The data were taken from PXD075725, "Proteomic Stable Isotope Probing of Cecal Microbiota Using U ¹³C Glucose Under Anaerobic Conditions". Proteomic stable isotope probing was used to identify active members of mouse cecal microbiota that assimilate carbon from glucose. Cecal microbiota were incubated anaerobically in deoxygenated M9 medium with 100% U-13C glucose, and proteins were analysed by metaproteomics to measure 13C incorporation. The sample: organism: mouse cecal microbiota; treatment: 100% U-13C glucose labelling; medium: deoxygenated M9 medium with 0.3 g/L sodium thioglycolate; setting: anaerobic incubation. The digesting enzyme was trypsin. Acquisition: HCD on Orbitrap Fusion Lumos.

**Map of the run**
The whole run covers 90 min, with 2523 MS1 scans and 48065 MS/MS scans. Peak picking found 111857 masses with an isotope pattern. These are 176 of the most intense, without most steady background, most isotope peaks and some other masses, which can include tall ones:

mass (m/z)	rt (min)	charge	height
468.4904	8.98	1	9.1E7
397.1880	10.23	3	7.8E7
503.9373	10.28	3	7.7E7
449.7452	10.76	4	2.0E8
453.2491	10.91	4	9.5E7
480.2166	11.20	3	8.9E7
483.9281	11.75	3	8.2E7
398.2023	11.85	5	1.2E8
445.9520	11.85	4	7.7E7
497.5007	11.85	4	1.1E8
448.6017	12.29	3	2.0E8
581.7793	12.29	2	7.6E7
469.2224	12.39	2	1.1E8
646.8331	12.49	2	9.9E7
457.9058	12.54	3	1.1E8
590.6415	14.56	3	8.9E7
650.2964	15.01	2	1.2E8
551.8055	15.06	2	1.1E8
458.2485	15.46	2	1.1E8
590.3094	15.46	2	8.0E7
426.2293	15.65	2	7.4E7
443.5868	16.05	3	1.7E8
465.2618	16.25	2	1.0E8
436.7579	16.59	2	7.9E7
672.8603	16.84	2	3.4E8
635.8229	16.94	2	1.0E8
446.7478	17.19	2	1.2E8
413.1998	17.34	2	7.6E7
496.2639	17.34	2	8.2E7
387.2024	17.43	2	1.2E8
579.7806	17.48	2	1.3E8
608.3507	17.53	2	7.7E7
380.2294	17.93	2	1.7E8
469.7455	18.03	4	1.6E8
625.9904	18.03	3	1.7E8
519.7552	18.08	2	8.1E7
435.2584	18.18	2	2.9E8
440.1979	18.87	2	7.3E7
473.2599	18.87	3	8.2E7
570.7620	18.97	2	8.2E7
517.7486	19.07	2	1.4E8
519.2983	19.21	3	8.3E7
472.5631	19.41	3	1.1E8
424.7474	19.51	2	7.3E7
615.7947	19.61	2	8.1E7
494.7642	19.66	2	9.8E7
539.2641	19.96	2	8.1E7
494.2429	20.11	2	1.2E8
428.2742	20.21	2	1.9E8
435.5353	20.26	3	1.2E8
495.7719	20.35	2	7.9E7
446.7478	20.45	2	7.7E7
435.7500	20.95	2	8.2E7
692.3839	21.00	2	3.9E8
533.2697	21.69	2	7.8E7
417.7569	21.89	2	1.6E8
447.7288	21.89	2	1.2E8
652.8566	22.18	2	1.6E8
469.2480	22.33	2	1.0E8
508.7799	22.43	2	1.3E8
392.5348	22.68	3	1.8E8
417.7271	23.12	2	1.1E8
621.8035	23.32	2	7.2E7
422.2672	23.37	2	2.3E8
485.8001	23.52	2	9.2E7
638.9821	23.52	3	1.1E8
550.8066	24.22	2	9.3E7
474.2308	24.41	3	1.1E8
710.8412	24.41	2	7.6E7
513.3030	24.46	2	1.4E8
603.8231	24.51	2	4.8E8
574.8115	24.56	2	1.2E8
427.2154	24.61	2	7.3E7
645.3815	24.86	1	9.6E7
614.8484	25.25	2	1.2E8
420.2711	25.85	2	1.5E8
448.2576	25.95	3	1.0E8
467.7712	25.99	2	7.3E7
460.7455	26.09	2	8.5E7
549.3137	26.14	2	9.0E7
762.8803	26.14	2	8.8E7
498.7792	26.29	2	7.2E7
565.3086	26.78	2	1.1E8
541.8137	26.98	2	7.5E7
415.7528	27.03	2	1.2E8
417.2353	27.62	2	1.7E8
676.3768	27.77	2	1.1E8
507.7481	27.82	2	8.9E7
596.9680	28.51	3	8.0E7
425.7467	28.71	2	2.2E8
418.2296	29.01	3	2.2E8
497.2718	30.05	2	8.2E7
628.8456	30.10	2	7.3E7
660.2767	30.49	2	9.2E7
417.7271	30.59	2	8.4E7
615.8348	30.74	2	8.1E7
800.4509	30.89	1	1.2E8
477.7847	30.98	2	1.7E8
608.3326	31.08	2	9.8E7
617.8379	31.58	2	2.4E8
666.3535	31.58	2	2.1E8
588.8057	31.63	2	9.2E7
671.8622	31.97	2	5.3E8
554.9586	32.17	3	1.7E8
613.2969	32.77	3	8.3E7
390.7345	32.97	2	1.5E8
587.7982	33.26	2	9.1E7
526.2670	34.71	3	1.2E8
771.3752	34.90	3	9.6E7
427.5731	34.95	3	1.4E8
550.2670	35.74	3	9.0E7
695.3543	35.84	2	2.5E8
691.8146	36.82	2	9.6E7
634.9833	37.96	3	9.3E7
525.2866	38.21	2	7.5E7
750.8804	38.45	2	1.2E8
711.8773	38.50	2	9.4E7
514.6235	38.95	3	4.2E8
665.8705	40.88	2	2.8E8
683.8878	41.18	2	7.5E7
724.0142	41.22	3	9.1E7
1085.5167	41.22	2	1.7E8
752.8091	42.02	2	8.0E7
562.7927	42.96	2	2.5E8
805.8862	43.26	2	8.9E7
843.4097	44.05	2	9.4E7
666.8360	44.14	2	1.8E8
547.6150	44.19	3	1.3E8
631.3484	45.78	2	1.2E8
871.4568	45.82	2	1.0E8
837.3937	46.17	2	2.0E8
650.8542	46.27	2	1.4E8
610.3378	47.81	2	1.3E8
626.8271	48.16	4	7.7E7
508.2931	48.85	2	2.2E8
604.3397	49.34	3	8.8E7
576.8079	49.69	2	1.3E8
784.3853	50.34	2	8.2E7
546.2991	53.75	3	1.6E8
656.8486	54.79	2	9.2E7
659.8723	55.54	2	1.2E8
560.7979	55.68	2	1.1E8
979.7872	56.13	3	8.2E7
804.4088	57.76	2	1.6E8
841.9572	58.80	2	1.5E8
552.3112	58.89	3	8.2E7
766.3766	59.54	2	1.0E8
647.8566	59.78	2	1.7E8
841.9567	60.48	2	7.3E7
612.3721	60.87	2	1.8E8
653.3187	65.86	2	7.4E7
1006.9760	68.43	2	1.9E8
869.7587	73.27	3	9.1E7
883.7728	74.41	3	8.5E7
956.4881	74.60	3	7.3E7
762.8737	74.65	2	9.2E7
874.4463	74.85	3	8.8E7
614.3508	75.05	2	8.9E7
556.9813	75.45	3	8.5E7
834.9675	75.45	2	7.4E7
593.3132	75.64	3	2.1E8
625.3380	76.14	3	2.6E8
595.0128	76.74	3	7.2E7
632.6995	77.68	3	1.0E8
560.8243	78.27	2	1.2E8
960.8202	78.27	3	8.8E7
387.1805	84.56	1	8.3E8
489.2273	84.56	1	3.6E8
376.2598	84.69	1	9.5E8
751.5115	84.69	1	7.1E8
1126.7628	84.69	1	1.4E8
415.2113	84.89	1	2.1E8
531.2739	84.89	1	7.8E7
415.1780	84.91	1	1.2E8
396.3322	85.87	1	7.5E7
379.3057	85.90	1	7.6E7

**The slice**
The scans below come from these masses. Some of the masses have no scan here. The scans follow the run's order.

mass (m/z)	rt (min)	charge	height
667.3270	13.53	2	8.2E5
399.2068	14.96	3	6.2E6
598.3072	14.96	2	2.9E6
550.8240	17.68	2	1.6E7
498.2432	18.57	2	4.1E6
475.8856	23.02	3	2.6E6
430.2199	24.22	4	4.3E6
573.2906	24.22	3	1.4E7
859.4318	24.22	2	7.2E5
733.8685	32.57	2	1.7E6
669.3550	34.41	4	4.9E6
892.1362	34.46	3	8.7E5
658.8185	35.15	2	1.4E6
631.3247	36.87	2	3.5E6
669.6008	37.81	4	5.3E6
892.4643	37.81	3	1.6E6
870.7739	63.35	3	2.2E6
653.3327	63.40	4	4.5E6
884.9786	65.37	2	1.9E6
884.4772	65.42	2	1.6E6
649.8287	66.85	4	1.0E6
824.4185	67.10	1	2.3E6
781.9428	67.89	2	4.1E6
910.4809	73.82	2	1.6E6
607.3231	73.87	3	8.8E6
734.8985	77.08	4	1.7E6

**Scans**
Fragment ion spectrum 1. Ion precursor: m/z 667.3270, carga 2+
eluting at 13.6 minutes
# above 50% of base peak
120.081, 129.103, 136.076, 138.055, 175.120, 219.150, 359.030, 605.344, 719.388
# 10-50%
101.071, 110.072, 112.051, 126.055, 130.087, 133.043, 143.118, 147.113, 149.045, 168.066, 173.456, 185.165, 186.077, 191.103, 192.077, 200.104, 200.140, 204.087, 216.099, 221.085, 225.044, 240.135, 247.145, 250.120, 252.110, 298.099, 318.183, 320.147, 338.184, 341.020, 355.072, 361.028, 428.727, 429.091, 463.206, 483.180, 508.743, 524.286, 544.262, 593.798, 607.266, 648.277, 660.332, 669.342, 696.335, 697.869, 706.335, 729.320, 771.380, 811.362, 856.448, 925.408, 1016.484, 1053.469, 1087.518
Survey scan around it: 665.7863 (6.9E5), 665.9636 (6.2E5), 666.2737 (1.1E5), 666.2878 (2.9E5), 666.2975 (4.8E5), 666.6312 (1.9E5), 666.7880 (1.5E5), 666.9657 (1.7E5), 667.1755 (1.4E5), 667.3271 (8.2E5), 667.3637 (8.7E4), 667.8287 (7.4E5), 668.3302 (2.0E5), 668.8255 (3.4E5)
Fragment matches: none made
Plausible peptides: unknown

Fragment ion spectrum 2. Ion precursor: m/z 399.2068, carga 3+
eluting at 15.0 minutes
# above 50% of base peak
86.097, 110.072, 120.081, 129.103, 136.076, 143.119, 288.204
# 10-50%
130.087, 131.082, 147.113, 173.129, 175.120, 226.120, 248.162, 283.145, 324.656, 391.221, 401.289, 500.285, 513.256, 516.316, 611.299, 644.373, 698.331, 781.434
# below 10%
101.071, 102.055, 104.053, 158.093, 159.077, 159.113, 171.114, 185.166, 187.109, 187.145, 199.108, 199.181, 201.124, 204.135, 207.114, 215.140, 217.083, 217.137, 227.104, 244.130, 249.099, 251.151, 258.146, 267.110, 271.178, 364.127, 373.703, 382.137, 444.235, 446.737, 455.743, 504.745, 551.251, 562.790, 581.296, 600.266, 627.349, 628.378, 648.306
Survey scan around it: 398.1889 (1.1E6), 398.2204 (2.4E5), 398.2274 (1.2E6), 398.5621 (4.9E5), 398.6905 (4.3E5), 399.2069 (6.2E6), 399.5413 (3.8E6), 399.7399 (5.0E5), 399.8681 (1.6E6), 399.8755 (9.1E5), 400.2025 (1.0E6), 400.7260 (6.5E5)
Fragment matches:
* 175.120 = y1
* 288.204 = y2
* 401.289 = y3
* 516.316 = y4
* 644.373 = y5
* 781.434 = y6
* 391.221 = y6(2+)
* 455.743 = y7(2+)
* 513.256 = y8(2+)
* 562.790 = y9(2+)
* 171.114 = b2
* 158.093 = y1-NH3
* 271.178 = y2-NH3
* 627.349 = y5-NH3
* 446.737 = y7-H2O(2+)
* 504.745 = y8-NH3(2+)
* 143.119 = a2
* 258.146 = a3
* 249.099 = internal-EH-H2O
* 267.110 = internal-EH
* 364.127 = internal-DEH-H2O
* 382.137 = internal-DEH
* 86.097 = immonium L/I
* 101.071 = immonium Q
* 102.055 = immonium E
* 110.072 = immonium H
Plausible peptides:
  AVDEHQDLLR (0.99)

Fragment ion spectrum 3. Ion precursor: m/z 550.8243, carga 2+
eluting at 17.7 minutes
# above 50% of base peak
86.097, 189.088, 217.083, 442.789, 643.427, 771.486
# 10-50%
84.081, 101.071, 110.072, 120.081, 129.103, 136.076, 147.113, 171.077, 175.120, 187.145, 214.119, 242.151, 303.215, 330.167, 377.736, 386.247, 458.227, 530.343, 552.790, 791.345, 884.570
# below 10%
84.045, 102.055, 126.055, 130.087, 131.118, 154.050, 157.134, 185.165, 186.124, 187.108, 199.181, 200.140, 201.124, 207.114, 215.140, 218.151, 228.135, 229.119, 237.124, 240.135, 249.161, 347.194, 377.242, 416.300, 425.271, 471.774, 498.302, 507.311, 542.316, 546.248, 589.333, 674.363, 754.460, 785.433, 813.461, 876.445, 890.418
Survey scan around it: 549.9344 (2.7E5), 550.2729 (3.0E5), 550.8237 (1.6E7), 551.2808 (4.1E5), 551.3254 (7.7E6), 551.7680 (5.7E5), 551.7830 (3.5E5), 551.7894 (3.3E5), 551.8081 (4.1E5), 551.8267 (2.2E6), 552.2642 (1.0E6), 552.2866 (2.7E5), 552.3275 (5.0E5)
Fragment matches:
* 175.120 = y1
* 303.215 = y2
* 416.300 = y3
* 530.343 = y4
* 643.427 = y5
* 771.486 = y6
* 386.247 = y6(2+)
* 884.570 = y7
* 442.789 = y7(2+)
* 507.311 = y8(2+)
* 217.083 = b2
* 330.167 = b3
* 458.227 = b4
* 754.460 = y6-NH3
* 377.736 = y6-NH3(2+)
* 498.302 = y8-H2O(2+)
* 189.088 = a2
* 542.316 = p-NH3(2+)
* 200.140 = internal-LN-CO
* 228.135 = internal-LN
* 242.151 = internal-IQ
* 84.045 = immonium E-H2O
* 84.081 = immonium K-NH3
* 86.097 = immonium L/I
* 101.071 = immonium Q
* 102.055 = immonium E
Plausible peptides:
  SEIQLNIKR (0.99)

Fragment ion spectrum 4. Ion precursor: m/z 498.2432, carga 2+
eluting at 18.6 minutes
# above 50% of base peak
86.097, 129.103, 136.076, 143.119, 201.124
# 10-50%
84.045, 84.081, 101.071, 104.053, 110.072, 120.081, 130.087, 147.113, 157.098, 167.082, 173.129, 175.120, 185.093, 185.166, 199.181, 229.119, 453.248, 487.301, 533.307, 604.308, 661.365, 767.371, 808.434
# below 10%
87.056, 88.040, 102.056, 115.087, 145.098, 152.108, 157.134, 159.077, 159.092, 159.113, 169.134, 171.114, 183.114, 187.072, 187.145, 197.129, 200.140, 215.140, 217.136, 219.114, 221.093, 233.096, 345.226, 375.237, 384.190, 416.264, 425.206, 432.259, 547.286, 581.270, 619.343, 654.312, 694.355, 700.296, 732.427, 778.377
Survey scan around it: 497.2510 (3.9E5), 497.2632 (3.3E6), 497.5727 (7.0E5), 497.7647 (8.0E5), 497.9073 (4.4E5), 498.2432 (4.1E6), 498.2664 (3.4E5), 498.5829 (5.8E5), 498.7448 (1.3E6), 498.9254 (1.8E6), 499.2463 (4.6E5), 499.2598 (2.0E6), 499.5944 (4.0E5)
Fragment matches:
* 175.120 = y1
* 375.237 = y3
* 547.286 = y5
* 604.308 = y6
* 767.371 = y7
* 384.190 = y7(2+)
* 229.119 = b2
* 88.040 = a1
* 201.124 = a2
* 86.097 = immonium L/I
* 136.076 = immonium Y
Plausible peptides:
  DLYGGDTVR (0.75)
Likely also present: SPFQTSGIR [z=2] - b2 185.093, y3 345.226, y4 432.259, y5 533.307, y6 661.365, y7 808.434

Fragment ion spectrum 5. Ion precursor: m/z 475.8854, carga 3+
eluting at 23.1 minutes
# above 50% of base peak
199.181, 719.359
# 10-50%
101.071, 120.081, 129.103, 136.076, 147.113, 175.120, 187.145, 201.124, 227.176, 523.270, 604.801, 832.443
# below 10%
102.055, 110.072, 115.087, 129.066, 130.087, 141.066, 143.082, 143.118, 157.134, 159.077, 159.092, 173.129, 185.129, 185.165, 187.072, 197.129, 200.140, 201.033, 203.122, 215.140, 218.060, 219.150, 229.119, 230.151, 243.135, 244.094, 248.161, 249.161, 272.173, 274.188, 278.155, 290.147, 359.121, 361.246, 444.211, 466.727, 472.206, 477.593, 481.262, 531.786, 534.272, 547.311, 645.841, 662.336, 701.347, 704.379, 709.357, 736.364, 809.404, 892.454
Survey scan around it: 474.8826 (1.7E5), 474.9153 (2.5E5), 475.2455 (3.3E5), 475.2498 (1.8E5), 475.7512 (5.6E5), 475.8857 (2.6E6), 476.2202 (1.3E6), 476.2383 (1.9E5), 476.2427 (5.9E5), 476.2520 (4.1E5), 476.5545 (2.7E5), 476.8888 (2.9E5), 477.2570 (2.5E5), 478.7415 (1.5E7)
Fragment matches:
* 175.120 = y1
* 290.147 = y2
* 466.727 = y7(2+)
* 523.270 = y8(2+)
* 604.801 = y9(2+)
* 218.060 = b2
* 102.055 = immonium E
* 136.076 = immonium Y
Plausible peptides:
  GC(cam)YLELDREDR (0.80)

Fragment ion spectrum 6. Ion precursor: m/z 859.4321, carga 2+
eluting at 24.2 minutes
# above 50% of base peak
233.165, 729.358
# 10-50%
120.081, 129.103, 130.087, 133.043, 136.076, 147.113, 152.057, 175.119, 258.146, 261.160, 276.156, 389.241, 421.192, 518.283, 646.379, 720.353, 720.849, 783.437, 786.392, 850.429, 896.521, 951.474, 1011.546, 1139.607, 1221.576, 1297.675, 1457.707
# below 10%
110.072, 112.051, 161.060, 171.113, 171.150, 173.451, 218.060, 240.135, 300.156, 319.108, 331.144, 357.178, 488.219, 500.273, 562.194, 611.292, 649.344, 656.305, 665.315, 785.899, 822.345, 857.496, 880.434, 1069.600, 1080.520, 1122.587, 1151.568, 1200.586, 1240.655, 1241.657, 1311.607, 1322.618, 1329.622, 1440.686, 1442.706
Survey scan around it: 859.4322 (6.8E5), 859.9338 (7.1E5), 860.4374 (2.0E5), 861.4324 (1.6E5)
Fragment matches:
* 147.113 = y1
* 276.156 = y2
* 389.241 = y3
* 518.283 = y4
* 646.379 = y5
* 783.437 = y6
* 896.521 = y7
* 1011.546 = y8
* 1139.607 = y9
* 1240.655 = y10
* 1297.675 = y11
* 649.344 = y11(2+)
* 1457.707 = y12
* 729.358 = y12(2+)
* 785.899 = y13(2+)
* 261.160 = b2
* 421.192 = b3
* 822.345 = b7
* 1200.586 = b10
* 1329.622 = b11
* 665.315 = b11(2+)
* 1442.706 = b12
* 129.103 = y1-H2O
* 130.087 = y1-NH3
* 258.146 = y2-H2O
* 500.273 = y4-H2O
* 1122.587 = y9-NH3
* 1440.686 = y12-NH3
* 720.353 = y12-H2O(2+)
* 720.849 = y12-NH3(2+)
* 1311.607 = b11-H2O
* 233.165 = a2
* 850.429 = p-H2O(2+)
* 218.060 = internal-C(cam)G
* 319.108 = internal-C(cam)GT
* 331.144 = internal-IC(cam)G
* 357.178 = internal-QDL
* 110.072 = immonium H
* 120.081 = immonium F
* 133.043 = immonium C(cam)
* 1241.657 = y10+i
Plausible peptides:
  FIC(cam)GTQDLHKELEK (0.99)

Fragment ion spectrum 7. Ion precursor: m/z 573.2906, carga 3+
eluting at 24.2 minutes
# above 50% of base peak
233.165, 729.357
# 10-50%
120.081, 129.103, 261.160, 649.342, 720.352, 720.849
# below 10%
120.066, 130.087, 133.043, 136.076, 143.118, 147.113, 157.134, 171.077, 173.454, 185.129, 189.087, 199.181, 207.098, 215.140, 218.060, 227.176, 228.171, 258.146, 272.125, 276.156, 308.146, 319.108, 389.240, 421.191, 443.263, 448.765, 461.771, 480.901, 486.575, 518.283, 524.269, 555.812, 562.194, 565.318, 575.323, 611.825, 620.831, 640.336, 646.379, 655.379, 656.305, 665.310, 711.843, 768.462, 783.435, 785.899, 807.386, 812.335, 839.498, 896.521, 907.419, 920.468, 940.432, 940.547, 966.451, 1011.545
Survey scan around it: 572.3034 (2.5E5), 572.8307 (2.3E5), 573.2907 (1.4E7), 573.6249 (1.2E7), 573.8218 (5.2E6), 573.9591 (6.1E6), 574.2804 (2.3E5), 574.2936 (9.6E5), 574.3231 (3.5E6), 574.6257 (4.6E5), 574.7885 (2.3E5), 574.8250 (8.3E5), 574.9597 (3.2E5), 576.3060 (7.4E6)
The same neutral mass as scan 6, at another charge and at about the same time. Shared peaks include that scan's y4, y5, y6, y7, y8, y11(2+), y12(2+) and y13(2+).
Fragment matches:
* 147.113 = y1
* 276.156 = y2
* 389.240 = y3
* 518.283 = y4
* 646.379 = y5
* 783.435 = y6
* 896.521 = y7
* 448.765 = y7(2+)
* 1011.545 = y8
* 620.831 = y10(2+)
* 649.342 = y11(2+)
* 729.357 = y12(2+)
* 486.575 = y12(3+)
* 785.899 = y13(2+)
* 524.269 = y13(3+)
* 261.160 = b2
* 421.191 = b3
* 129.103 = y1-H2O
* 130.087 = y1-NH3
* 258.146 = y2-H2O
* 611.825 = y10-H2O(2+)
* 640.336 = y11-H2O(2+)
* 720.352 = y12-H2O(2+)
* 720.849 = y12-NH3(2+)
* 233.165 = a2
* 218.060 = internal-C(cam)G
* 319.108 = internal-C(cam)GT
* 120.081 = immonium F
* 133.043 = immonium C(cam)
Plausible peptides:
  FIC(cam)GTQDLHKELEK (0.99)

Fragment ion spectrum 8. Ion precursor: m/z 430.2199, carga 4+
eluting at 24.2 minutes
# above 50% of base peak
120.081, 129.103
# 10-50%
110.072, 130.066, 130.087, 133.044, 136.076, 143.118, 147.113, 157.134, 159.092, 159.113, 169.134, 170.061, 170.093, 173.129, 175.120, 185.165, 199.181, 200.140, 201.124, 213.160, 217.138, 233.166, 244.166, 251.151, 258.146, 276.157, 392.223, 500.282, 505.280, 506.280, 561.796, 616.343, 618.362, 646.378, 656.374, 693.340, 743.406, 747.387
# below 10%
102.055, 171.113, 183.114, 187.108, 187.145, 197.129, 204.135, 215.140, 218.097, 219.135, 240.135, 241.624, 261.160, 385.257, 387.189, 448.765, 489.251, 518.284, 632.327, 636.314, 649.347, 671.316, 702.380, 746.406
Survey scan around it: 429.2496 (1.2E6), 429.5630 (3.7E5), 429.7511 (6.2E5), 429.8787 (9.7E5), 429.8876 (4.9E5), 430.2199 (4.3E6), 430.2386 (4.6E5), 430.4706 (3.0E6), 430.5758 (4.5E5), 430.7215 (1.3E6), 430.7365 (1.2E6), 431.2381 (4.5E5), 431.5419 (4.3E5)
Same neutral mass as scan 7, at another charge and at about the same time. The peaks in common include scan 7's b2, y1, y2, y4, y5, y7(2+) and y11(2+).
Fragment matches:
* 147.113 = y1
* 276.157 = y2
* 518.284 = y4
* 646.378 = y5
* 392.223 = y6(2+)
* 448.765 = y7(2+)
* 506.280 = y8(2+)
* 649.347 = y11(2+)
* 261.160 = b2
* 129.103 = y1-H2O
* 130.087 = y1-NH3
* 258.146 = y2-H2O
* 561.796 = y9-NH3(2+)
* 233.166 = a2
* 102.055 = immonium E
* 110.072 = immonium H
* 120.081 = immonium F
* 133.044 = immonium C(cam)
Plausible peptides:
  FIC(cam)GTQDLHKELEK (0.99)
Likely also present: ISGVDLPR [z=2] - y1 175.120, b2 201.124, y3 385.257, y4 500.282, y6 656.374, y7 743.406

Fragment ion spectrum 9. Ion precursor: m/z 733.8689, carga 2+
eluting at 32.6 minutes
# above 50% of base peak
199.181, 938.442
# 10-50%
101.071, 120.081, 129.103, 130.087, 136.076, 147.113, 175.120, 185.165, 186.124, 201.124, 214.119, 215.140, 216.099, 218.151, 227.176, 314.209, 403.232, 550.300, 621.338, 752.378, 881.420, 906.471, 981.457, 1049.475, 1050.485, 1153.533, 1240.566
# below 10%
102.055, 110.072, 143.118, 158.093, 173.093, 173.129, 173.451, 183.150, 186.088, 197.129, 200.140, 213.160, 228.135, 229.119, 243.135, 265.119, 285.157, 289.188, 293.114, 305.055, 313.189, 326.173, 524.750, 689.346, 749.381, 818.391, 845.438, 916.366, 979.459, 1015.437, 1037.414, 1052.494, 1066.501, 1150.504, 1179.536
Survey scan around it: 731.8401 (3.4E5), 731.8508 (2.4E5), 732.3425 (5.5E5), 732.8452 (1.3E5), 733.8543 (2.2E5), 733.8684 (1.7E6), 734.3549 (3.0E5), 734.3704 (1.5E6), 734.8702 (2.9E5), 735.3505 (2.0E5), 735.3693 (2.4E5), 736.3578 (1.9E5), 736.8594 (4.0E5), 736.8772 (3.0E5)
Fragment matches:
* 147.113 = y1
* 218.151 = y2
* 289.188 = y3
* 403.232 = y4
* 550.300 = y5
* 621.338 = y6
* 752.378 = y7
* 881.420 = y8
* 938.442 = y9
* 1066.501 = y10
* 1153.533 = y11
* 1240.566 = y12
* 227.176 = b2
* 314.209 = b3
* 129.103 = y1-H2O
* 130.087 = y1-NH3
* 200.140 = y2-H2O
* 201.124 = y2-NH3
* 1049.475 = y10-NH3
* 524.750 = y10-H2O(2+)
* 199.181 = a2
* 158.093 = internal-QG-CO
* 186.088 = internal-QG
* 216.099 = internal-SQ
* 101.071 = immonium Q
* 102.055 = immonium E
* 120.081 = immonium F
* 1050.485 = y10-NH3+i
Plausible peptides:
  ILSSQGEMAFNAAK (0.99)

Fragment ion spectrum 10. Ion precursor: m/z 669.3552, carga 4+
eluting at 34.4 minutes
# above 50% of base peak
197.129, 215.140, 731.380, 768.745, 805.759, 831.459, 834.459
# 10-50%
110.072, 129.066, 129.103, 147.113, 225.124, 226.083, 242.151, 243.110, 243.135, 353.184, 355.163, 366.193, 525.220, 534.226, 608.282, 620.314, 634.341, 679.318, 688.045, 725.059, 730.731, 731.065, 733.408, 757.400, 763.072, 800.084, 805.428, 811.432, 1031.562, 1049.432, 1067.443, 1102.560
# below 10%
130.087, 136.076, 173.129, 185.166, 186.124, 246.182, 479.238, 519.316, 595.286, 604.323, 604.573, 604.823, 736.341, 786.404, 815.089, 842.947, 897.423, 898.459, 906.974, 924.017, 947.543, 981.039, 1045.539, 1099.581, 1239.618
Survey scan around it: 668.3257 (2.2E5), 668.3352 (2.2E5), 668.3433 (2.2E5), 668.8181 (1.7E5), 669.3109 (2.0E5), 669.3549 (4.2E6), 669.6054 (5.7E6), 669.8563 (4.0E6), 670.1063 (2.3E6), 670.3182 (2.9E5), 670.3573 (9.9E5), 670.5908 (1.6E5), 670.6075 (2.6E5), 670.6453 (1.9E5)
Fragment matches:
* 147.113 = y1
* 246.182 = y2
* 731.380 = y6
* 366.193 = y6(2+)
* 1045.539 = y10
* 1102.560 = y11
* 1239.618 = y12
* 620.314 = y12(2+)
* 831.459 = y16(2+)
* 924.017 = y18(2+)
* 981.039 = y19(2+)
* 1031.562 = y20(2+)
* 688.045 = y20(3+)
* 730.731 = y21(3+)
* 768.745 = y22(3+)
* 811.432 = y23(3+)
* 243.135 = b2
* 129.103 = y1-H2O
* 130.087 = y1-NH3
* 225.124 = b2-H2O
* 353.184 = b3-H2O
* 595.286 = b5-H2O
* 906.974 = b18-H2O(2+)
* 215.140 = a2
* 186.124 = internal-GK
* 242.151 = internal-IQ
* 243.110 = internal-QN
* 355.163 = internal-PQE
* 110.072 = immonium H
* 731.065 = y21(3+)+i
Plausible peptides:
  EIQNQTNGKPLVLHGGSGIPQEMVK (0.99)

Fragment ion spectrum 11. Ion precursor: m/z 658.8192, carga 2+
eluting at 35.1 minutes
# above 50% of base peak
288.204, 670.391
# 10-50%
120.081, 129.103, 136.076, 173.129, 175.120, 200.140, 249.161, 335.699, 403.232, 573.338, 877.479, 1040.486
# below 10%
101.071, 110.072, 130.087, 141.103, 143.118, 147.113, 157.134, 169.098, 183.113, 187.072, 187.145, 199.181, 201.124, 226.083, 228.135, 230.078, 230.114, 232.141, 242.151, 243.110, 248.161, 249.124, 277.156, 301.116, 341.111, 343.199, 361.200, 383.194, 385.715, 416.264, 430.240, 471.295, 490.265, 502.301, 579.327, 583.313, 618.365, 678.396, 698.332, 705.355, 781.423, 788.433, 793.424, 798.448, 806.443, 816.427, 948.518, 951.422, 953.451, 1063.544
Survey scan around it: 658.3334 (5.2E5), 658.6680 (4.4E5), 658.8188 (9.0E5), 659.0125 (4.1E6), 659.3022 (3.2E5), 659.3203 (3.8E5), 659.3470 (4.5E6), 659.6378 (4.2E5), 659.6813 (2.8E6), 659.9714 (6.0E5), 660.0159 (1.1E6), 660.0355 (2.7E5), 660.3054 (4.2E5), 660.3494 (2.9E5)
Fragment matches:
* 175.120 = y1
* 232.141 = y2
* 416.264 = y4
* 579.327 = y5
* 678.396 = y6
* 793.424 = y7
* 953.451 = y8
* 1040.486 = y9
* 277.156 = b2
* 249.161 = a2
* 242.151 = internal-AIG
* 136.076 = immonium Y
Plausible peptides:
  IYSC(cam)DVYAIGR (0.99)
Likely also present: KTQIFSTAADNQPAVDIR [z=3] - y2 288.204, y3 403.232, b4 471.295, y4 502.301, y5 573.338, b5 618.365, y6 670.391, y7 798.448, b7 806.443, b8 877.479, b9 948.518, b10 1063.544

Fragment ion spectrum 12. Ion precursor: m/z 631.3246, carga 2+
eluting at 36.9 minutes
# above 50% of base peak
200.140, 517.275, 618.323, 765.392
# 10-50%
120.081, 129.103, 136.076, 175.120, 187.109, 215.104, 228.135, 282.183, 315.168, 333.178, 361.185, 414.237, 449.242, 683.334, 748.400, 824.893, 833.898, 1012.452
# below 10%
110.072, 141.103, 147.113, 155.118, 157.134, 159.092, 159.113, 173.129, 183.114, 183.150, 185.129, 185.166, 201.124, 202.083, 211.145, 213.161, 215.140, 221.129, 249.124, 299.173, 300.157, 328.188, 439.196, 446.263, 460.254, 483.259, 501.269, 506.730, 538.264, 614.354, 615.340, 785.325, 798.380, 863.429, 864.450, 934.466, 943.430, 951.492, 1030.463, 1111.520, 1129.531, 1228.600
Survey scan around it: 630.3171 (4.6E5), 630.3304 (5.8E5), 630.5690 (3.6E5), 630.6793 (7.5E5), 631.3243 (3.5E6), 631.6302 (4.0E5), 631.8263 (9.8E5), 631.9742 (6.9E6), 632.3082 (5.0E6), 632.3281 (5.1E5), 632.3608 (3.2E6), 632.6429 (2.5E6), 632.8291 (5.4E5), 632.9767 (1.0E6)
Fragment matches:
* 147.113 = y1
* 538.264 = y4
* 748.400 = y6
* 863.429 = y7
* 934.466 = y8
* 215.104 = b2
* 328.188 = b3
* 129.103 = y1-H2O
* 187.109 = a2
* 136.076 = immonium Y
Plausible peptides:
  DVLADPIYNNK (0.45)
  DVLADPLYNNK (0.45)
Leucine and isoleucine cannot be told apart here.
Likely also present: NIATEHGGYSVFTGVGER [z=3] - y1 175.120, b2 228.135, b3 299.173, y3 361.185, y4 460.254, y5 517.275, y6 618.323, y7 765.392, b9 943.430, y9 951.492, b10 1030.463, b11 1129.531, y12 1228.600

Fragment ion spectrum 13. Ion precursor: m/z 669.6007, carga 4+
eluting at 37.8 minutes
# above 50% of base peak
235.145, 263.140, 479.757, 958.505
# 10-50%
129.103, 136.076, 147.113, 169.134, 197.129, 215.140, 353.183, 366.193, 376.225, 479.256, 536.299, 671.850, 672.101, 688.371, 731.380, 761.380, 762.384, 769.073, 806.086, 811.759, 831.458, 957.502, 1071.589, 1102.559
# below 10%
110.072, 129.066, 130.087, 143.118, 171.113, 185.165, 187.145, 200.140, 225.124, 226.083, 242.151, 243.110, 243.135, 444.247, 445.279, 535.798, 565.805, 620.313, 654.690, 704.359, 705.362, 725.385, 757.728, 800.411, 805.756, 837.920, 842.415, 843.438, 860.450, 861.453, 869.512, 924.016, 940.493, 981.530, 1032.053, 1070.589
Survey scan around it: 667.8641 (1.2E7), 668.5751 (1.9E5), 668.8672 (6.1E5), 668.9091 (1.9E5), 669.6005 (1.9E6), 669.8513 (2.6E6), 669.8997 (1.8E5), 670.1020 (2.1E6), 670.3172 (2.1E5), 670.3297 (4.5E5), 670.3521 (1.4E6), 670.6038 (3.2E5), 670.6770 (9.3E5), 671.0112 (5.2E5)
Relative to scan 10, this peptide measures about 0.98 Da heavier. Recurring here: scan 10's b2, y1, y6, y6(2+), y11, y12(2+), y16(2+) and y18(2+). Shifted by that mass, divided by the ion's charge: that scan's y19(2+) to 981.530, y20(2+) to 1032.053, y20(3+) to 688.371, y22(3+) to 769.073, y23(3+) to 811.759.
Fragment matches:
* 147.113 = y1
* 731.380 = y6
* 366.193 = y6(2+)
* 1102.559 = y11
* 620.313 = y12(2+)
* 831.458 = y16(2+)
* 924.016 = y18(2+)
* 981.530 = y19(2+)
* 654.690 = y19(3+)
* 1032.053 = y20(2+)
* 688.371 = y20(3+)
* 769.073 = y22(3+)
* 811.759 = y23(3+)
* 243.135 = b2
* 129.103 = y1-H2O
* 130.087 = y1-NH3
* 225.124 = b2-H2O
* 353.183 = b3-H2O
* 215.140 = a2
* 110.072 = immonium H
Plausible peptides:
  EIQNQTN(deam)GKPLVLHGGSGIPQEMVK (0.85)

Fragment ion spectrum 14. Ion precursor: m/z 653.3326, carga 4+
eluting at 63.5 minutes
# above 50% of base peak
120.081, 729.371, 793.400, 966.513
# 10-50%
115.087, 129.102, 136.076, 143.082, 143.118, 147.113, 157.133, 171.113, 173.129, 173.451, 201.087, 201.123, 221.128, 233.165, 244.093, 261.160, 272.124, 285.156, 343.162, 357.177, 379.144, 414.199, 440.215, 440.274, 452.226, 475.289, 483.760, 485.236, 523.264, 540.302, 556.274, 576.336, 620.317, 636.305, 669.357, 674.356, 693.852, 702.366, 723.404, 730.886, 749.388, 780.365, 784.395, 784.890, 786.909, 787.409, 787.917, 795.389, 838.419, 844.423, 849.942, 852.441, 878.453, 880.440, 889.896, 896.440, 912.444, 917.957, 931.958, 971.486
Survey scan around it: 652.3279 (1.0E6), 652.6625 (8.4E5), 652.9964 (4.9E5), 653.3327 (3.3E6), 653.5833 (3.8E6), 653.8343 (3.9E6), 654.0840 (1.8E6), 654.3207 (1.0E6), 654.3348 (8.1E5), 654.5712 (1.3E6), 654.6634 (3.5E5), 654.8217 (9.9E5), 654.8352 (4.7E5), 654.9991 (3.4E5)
Fragment matches: none made
Plausible peptides: no confident match

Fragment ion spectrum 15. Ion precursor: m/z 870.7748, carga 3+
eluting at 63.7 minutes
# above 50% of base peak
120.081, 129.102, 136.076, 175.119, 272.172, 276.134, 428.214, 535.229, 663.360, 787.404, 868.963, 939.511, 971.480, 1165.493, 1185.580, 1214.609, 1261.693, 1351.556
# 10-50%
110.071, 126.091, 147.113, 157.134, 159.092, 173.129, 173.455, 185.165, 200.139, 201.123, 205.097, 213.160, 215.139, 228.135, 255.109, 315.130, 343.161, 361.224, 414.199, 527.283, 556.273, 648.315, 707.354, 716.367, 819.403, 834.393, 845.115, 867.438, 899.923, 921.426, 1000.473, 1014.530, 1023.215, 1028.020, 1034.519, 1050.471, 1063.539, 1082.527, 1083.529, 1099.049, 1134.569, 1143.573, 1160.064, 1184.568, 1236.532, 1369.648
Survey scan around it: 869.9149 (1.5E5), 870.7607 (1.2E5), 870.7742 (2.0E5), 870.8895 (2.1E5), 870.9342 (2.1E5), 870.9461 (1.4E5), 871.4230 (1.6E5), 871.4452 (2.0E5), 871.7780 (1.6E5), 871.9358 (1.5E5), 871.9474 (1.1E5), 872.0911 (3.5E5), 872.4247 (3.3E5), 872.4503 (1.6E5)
Fragment matches: none made
Plausible peptides: no peptide assigned

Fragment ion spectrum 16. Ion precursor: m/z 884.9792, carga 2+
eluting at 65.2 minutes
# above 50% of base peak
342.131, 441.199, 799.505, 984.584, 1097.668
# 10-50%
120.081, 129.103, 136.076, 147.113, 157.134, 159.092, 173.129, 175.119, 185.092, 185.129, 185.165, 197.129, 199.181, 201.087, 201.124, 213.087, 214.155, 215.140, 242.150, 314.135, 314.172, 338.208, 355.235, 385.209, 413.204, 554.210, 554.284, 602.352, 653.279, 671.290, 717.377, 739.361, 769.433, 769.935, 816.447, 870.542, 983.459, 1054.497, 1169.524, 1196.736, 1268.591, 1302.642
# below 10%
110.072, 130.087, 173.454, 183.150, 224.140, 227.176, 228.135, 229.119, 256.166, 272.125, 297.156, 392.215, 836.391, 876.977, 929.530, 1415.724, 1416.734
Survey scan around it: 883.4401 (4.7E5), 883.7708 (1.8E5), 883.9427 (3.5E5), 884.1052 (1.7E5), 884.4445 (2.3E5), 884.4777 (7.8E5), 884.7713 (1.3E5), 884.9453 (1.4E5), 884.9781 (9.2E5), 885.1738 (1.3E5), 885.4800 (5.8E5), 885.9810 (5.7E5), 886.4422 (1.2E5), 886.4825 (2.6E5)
Fragment matches:
* 175.119 = y1
* 799.505 = y7
* 870.542 = y8
* 984.584 = y9
* 1097.668 = y10
* 1196.736 = y11
* 769.433 = y14(2+)
* 671.290 = b6
* 213.087 = b2-H2O
* 554.210 = b5-H2O
* 653.279 = b6-H2O
* 314.135 = internal-TPD
* 342.131 = internal-PDE
* 441.199 = internal-PDEV
* 554.284 = internal-PDEVI
* 769.935 = y14(2+)+i
Plausible peptides:
  ETPDEVINAPLTTIVR with an M+1 precursor (0.90)

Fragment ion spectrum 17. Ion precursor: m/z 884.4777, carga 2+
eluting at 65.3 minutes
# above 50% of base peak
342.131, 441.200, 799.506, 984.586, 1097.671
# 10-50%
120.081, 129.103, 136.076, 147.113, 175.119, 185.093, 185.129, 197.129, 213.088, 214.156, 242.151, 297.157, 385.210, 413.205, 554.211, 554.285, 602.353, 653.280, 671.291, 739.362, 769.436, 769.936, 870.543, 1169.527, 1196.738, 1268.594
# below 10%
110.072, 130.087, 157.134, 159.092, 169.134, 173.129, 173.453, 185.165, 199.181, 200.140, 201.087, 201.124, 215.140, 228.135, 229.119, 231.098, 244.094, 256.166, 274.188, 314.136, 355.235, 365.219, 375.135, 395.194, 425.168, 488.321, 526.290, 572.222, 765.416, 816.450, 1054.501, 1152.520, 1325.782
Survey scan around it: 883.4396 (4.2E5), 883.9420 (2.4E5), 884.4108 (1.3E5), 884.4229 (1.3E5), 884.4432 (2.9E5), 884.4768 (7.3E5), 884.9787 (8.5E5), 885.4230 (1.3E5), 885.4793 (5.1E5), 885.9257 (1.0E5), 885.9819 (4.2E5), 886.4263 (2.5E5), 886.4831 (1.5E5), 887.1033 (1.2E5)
Fragment matches:
* 175.119 = y1
* 274.188 = y2
* 488.321 = y4
* 799.506 = y7
* 870.543 = y8
* 984.586 = y9
* 1097.671 = y10
* 1196.738 = y11
* 1325.782 = y12
* 769.436 = y14(2+)
* 231.098 = b2
* 572.222 = b5
* 671.291 = b6
* 213.088 = b2-H2O
* 425.168 = b4-H2O
* 554.211 = b5-H2O
* 653.280 = b6-H2O
* 197.129 = internal-LT-H2O
* 200.140 = internal-IN-CO
* 201.124 = internal-EV-CO
* 215.140 = internal-LT
* 228.135 = internal-IN
* 229.119 = internal-EV
* 314.136 = internal-TPD
* 342.131 = internal-PDE
* 441.200 = internal-PDEV
* 554.285 = internal-PDEVI
* 769.936 = y14(2+)+i
Plausible peptides:
  ETPDEVINAPLTTIVR (0.99)
Likely also present: LAAEIVDAFNDQGGAFK [z=2] - y1 147.113, b2 185.129, b3 256.166, y3 365.219, b4 385.210, y10 1054.501, y11 1169.527, y12 1268.594

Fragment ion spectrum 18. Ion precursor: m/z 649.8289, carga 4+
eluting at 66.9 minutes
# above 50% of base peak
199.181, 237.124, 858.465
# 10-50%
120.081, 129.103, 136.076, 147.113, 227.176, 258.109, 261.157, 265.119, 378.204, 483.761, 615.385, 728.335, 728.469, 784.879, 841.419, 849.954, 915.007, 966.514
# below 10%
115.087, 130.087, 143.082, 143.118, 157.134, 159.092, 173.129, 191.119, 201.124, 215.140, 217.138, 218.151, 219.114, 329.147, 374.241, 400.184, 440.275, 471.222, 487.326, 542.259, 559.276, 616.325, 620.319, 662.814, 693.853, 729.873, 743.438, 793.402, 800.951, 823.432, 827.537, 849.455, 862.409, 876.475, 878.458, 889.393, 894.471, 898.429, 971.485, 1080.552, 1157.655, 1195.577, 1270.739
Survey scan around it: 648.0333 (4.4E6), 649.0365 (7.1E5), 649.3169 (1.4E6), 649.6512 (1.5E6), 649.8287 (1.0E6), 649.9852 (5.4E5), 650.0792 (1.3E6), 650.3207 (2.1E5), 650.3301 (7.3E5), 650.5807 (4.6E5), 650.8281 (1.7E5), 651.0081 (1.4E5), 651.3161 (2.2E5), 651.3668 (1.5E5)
Fragment matches:
* 147.113 = y1
* 440.275 = y3
* 966.514 = y9
* 483.761 = y9(2+)
* 620.319 = y11(2+)
* 693.853 = y12(2+)
* 793.402 = y14(2+)
* 878.458 = y16(2+)
* 971.485 = y18(2+)
* 143.082 = b2
* 258.109 = b3
* 329.147 = b4
* 400.184 = b5
* 471.222 = b6
* 542.259 = b7
* 898.429 = b11
* 129.103 = y1-H2O
* 130.087 = y1-NH3
* 115.087 = a2
* 120.081 = immonium F
Plausible peptides:
  AADAAAAIGEGLQAFC(cam)IPGSVADHRK (0.99)
Likely also present: TYLLMEDWANAEKYAK [z=3] - y2 218.151, b2 265.119, b3 378.204, y7 823.432, y8 894.471, y9 1080.552, y10 1195.577

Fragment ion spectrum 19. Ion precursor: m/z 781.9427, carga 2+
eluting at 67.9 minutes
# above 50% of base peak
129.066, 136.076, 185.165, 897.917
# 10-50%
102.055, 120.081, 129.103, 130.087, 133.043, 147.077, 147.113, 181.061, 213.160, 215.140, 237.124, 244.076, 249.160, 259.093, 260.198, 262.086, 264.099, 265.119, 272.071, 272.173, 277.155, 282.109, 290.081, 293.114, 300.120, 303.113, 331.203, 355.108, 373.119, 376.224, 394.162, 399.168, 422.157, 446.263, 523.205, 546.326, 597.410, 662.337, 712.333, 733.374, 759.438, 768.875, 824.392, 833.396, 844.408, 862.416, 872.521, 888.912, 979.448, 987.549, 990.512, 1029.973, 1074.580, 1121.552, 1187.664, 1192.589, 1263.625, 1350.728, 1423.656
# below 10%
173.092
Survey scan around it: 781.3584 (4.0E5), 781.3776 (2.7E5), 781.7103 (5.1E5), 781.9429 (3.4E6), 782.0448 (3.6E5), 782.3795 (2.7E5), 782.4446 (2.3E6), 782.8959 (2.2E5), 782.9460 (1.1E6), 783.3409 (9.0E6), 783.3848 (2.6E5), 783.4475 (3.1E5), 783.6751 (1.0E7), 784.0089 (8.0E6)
Fragment matches:
* 147.113 = y1
* 260.198 = y2
* 546.326 = y5
* 759.438 = y7
* 872.521 = y8
* 987.549 = y9
* 1074.580 = y10
* 1187.664 = y11
* 1350.728 = y12
* 213.160 = b2
* 376.224 = b3
* 129.103 = y1-H2O
* 130.087 = y1-NH3
* 185.165 = a2
* 136.076 = immonium Y
Plausible peptides:
  VLYLSDLNVTNAIK (0.99)

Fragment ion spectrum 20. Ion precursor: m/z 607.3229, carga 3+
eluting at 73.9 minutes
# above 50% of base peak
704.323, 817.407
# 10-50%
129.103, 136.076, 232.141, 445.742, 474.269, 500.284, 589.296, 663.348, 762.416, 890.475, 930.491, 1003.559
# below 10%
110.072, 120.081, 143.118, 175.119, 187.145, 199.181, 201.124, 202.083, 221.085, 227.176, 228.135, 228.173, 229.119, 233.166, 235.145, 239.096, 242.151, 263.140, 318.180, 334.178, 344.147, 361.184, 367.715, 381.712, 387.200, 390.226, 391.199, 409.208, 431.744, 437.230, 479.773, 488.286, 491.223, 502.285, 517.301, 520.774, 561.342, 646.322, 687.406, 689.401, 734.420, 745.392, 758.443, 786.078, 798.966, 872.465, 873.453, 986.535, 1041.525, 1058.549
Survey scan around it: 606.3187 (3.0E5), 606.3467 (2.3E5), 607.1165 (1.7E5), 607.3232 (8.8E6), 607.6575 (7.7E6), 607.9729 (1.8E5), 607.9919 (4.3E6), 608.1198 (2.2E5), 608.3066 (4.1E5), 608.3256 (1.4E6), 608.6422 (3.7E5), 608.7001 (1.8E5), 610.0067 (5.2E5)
Fragment matches:
* 175.119 = y1
* 232.141 = y2
* 361.184 = y3
* 474.269 = y4
* 589.296 = y5
* 704.323 = y6
* 817.407 = y7
* 409.208 = y7(2+)
* 930.491 = y8
* 1058.549 = y9
* 202.083 = b2
* 387.200 = b4
* 500.284 = b5
* 663.348 = b6
* 762.416 = b7
* 381.712 = b7(2+)
* 890.475 = b8
* 445.742 = b8(2+)
* 1003.559 = b9
* 502.285 = b9(2+)
* 1041.525 = y9-NH3
* 520.774 = y9-H2O(2+)
* 646.322 = b6-NH3
* 745.392 = b7-NH3
* 872.465 = b8-H2O
* 873.453 = b8-NH3
* 437.230 = b8-NH3(2+)
* 986.535 = b9-NH3
* 734.420 = a7
* 199.181 = internal-LI-CO
* 201.124 = internal-ID-CO
* 227.176 = internal-LI
* 228.135 = internal-VQ
* 229.119 = internal-ID
* 235.145 = internal-YV-CO
* 242.151 = internal-QL
* 263.140 = internal-YV
* 334.178 = internal-GIY
* 344.147 = internal-IDD
* 391.199 = internal-YVQ
* 136.076 = immonium Y
Plausible peptides:
  SNKGIYVQLIDDLEGR (0.99)

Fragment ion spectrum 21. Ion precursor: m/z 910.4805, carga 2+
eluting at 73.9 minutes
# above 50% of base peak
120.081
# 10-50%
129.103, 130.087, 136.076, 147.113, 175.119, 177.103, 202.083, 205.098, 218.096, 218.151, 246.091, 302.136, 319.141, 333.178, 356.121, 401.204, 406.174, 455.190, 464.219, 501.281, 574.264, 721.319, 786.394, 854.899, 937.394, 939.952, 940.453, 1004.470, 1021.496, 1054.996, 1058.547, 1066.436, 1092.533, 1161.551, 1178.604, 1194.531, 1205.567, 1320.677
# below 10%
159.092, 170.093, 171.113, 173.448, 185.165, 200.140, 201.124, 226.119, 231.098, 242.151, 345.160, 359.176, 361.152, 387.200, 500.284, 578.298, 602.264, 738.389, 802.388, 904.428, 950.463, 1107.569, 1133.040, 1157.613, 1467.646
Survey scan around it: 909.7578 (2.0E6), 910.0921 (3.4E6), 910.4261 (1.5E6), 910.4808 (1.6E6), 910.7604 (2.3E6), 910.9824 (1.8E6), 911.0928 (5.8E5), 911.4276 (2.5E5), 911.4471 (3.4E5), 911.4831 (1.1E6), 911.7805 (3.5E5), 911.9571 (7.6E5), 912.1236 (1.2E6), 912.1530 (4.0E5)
Same neutral mass as scan 20, in a different charge state and at about the same time. Recurring here: scan 20's b2, b4, b5, y1 and y9.
Fragment matches:
* 175.119 = y1
* 1058.547 = y9
* 1157.613 = y10
* 1320.677 = y11
* 202.083 = b2
* 387.200 = b4
* 500.284 = b5
* 136.076 = immonium Y
Plausible peptides:
  SNKGIYVQLIDDLEGR (0.90)

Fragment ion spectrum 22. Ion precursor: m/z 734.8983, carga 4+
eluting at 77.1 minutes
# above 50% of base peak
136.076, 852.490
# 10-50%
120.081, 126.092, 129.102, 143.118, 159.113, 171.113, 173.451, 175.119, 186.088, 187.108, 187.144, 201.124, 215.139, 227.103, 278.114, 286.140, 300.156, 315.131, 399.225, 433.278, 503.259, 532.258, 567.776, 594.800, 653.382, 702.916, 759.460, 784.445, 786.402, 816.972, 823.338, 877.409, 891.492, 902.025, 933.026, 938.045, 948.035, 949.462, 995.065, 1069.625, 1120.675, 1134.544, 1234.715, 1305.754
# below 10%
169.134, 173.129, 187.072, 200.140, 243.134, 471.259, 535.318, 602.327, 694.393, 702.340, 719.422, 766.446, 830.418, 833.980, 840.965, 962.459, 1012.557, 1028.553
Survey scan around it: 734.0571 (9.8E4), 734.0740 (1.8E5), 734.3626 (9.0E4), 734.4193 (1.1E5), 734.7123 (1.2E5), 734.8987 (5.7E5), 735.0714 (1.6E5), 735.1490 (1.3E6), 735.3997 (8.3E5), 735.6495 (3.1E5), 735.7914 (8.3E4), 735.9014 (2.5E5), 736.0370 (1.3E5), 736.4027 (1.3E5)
Fragment matches:
* 126.092 = y3(3+)
* 433.278 = y4
* 1120.675 = y11
* 1234.715 = y12
* 1305.754 = y13
* 653.382 = y13(2+)
* 702.916 = y14(2+)
* 759.460 = y15(2+)
* 816.972 = y16(2+)
* 852.490 = y17(2+)
* 902.025 = y18(2+)
* 187.108 = b2
* 786.402 = b8
* 949.462 = b9
* 532.258 = b10(2+)
* 1134.544 = b11
* 567.776 = b11(2+)
* 129.102 = y1-H2O
* 159.113 = a2
* 143.118 = internal-AV-CO
* 171.113 = internal-AV
* 186.088 = internal-NA
* 187.072 = internal-AD
* 187.144 = internal-TI-CO
* 215.139 = internal-TI
* 278.114 = internal-YN
* 286.140 = internal-VAD
* 300.156 = internal-ADI
* 399.225 = internal-VADI
* 120.081 = immonium F
* 136.076 = immonium Y
Plausible peptides:
  SVGKVDEAYNAVADIVANGGTILFVGTKK (0.99)

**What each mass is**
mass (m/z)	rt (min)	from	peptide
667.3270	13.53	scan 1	unknown
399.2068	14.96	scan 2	AVDEHQDLLR
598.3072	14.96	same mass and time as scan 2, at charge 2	AVDEHQDLLR
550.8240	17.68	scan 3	SEIQLNIKR
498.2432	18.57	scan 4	DLYGGDTVR (uncertain)
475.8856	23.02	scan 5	GC(cam)YLELDREDR (uncertain)
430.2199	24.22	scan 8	FIC(cam)GTQDLHKELEK
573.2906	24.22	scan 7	FIC(cam)GTQDLHKELEK
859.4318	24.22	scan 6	FIC(cam)GTQDLHKELEK
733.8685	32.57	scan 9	ILSSQGEMAFNAAK
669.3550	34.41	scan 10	EIQNQTNGKPLVLHGGSGIPQEMVK
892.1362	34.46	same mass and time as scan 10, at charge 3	EIQNQTNGKPLVLHGGSGIPQEMVK
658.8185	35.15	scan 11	IYSC(cam)DVYAIGR
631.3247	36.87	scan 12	DVLADPIYNNK (I or L uncertain)
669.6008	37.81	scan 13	EIQNQTN(deam)GKPLVLHGGSGIPQEMVK
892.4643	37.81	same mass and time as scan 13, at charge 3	EIQNQTN(deam)GKPLVLHGGSGIPQEMVK
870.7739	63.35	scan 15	unknown
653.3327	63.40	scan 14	unknown
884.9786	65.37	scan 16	ETPDEVINAPLTTIVR with an M+1 precursor
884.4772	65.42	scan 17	ETPDEVINAPLTTIVR
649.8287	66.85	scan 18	AADAAAAIGEGLQAFC(cam)IPGSVADHRK
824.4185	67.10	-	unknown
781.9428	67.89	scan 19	VLYLSDLNVTNAIK
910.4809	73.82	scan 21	SNKGIYVQLIDDLEGR
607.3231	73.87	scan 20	SNKGIYVQLIDDLEGR
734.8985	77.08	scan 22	SVGKVDEAYNAVADIVANGGTILFVGTKK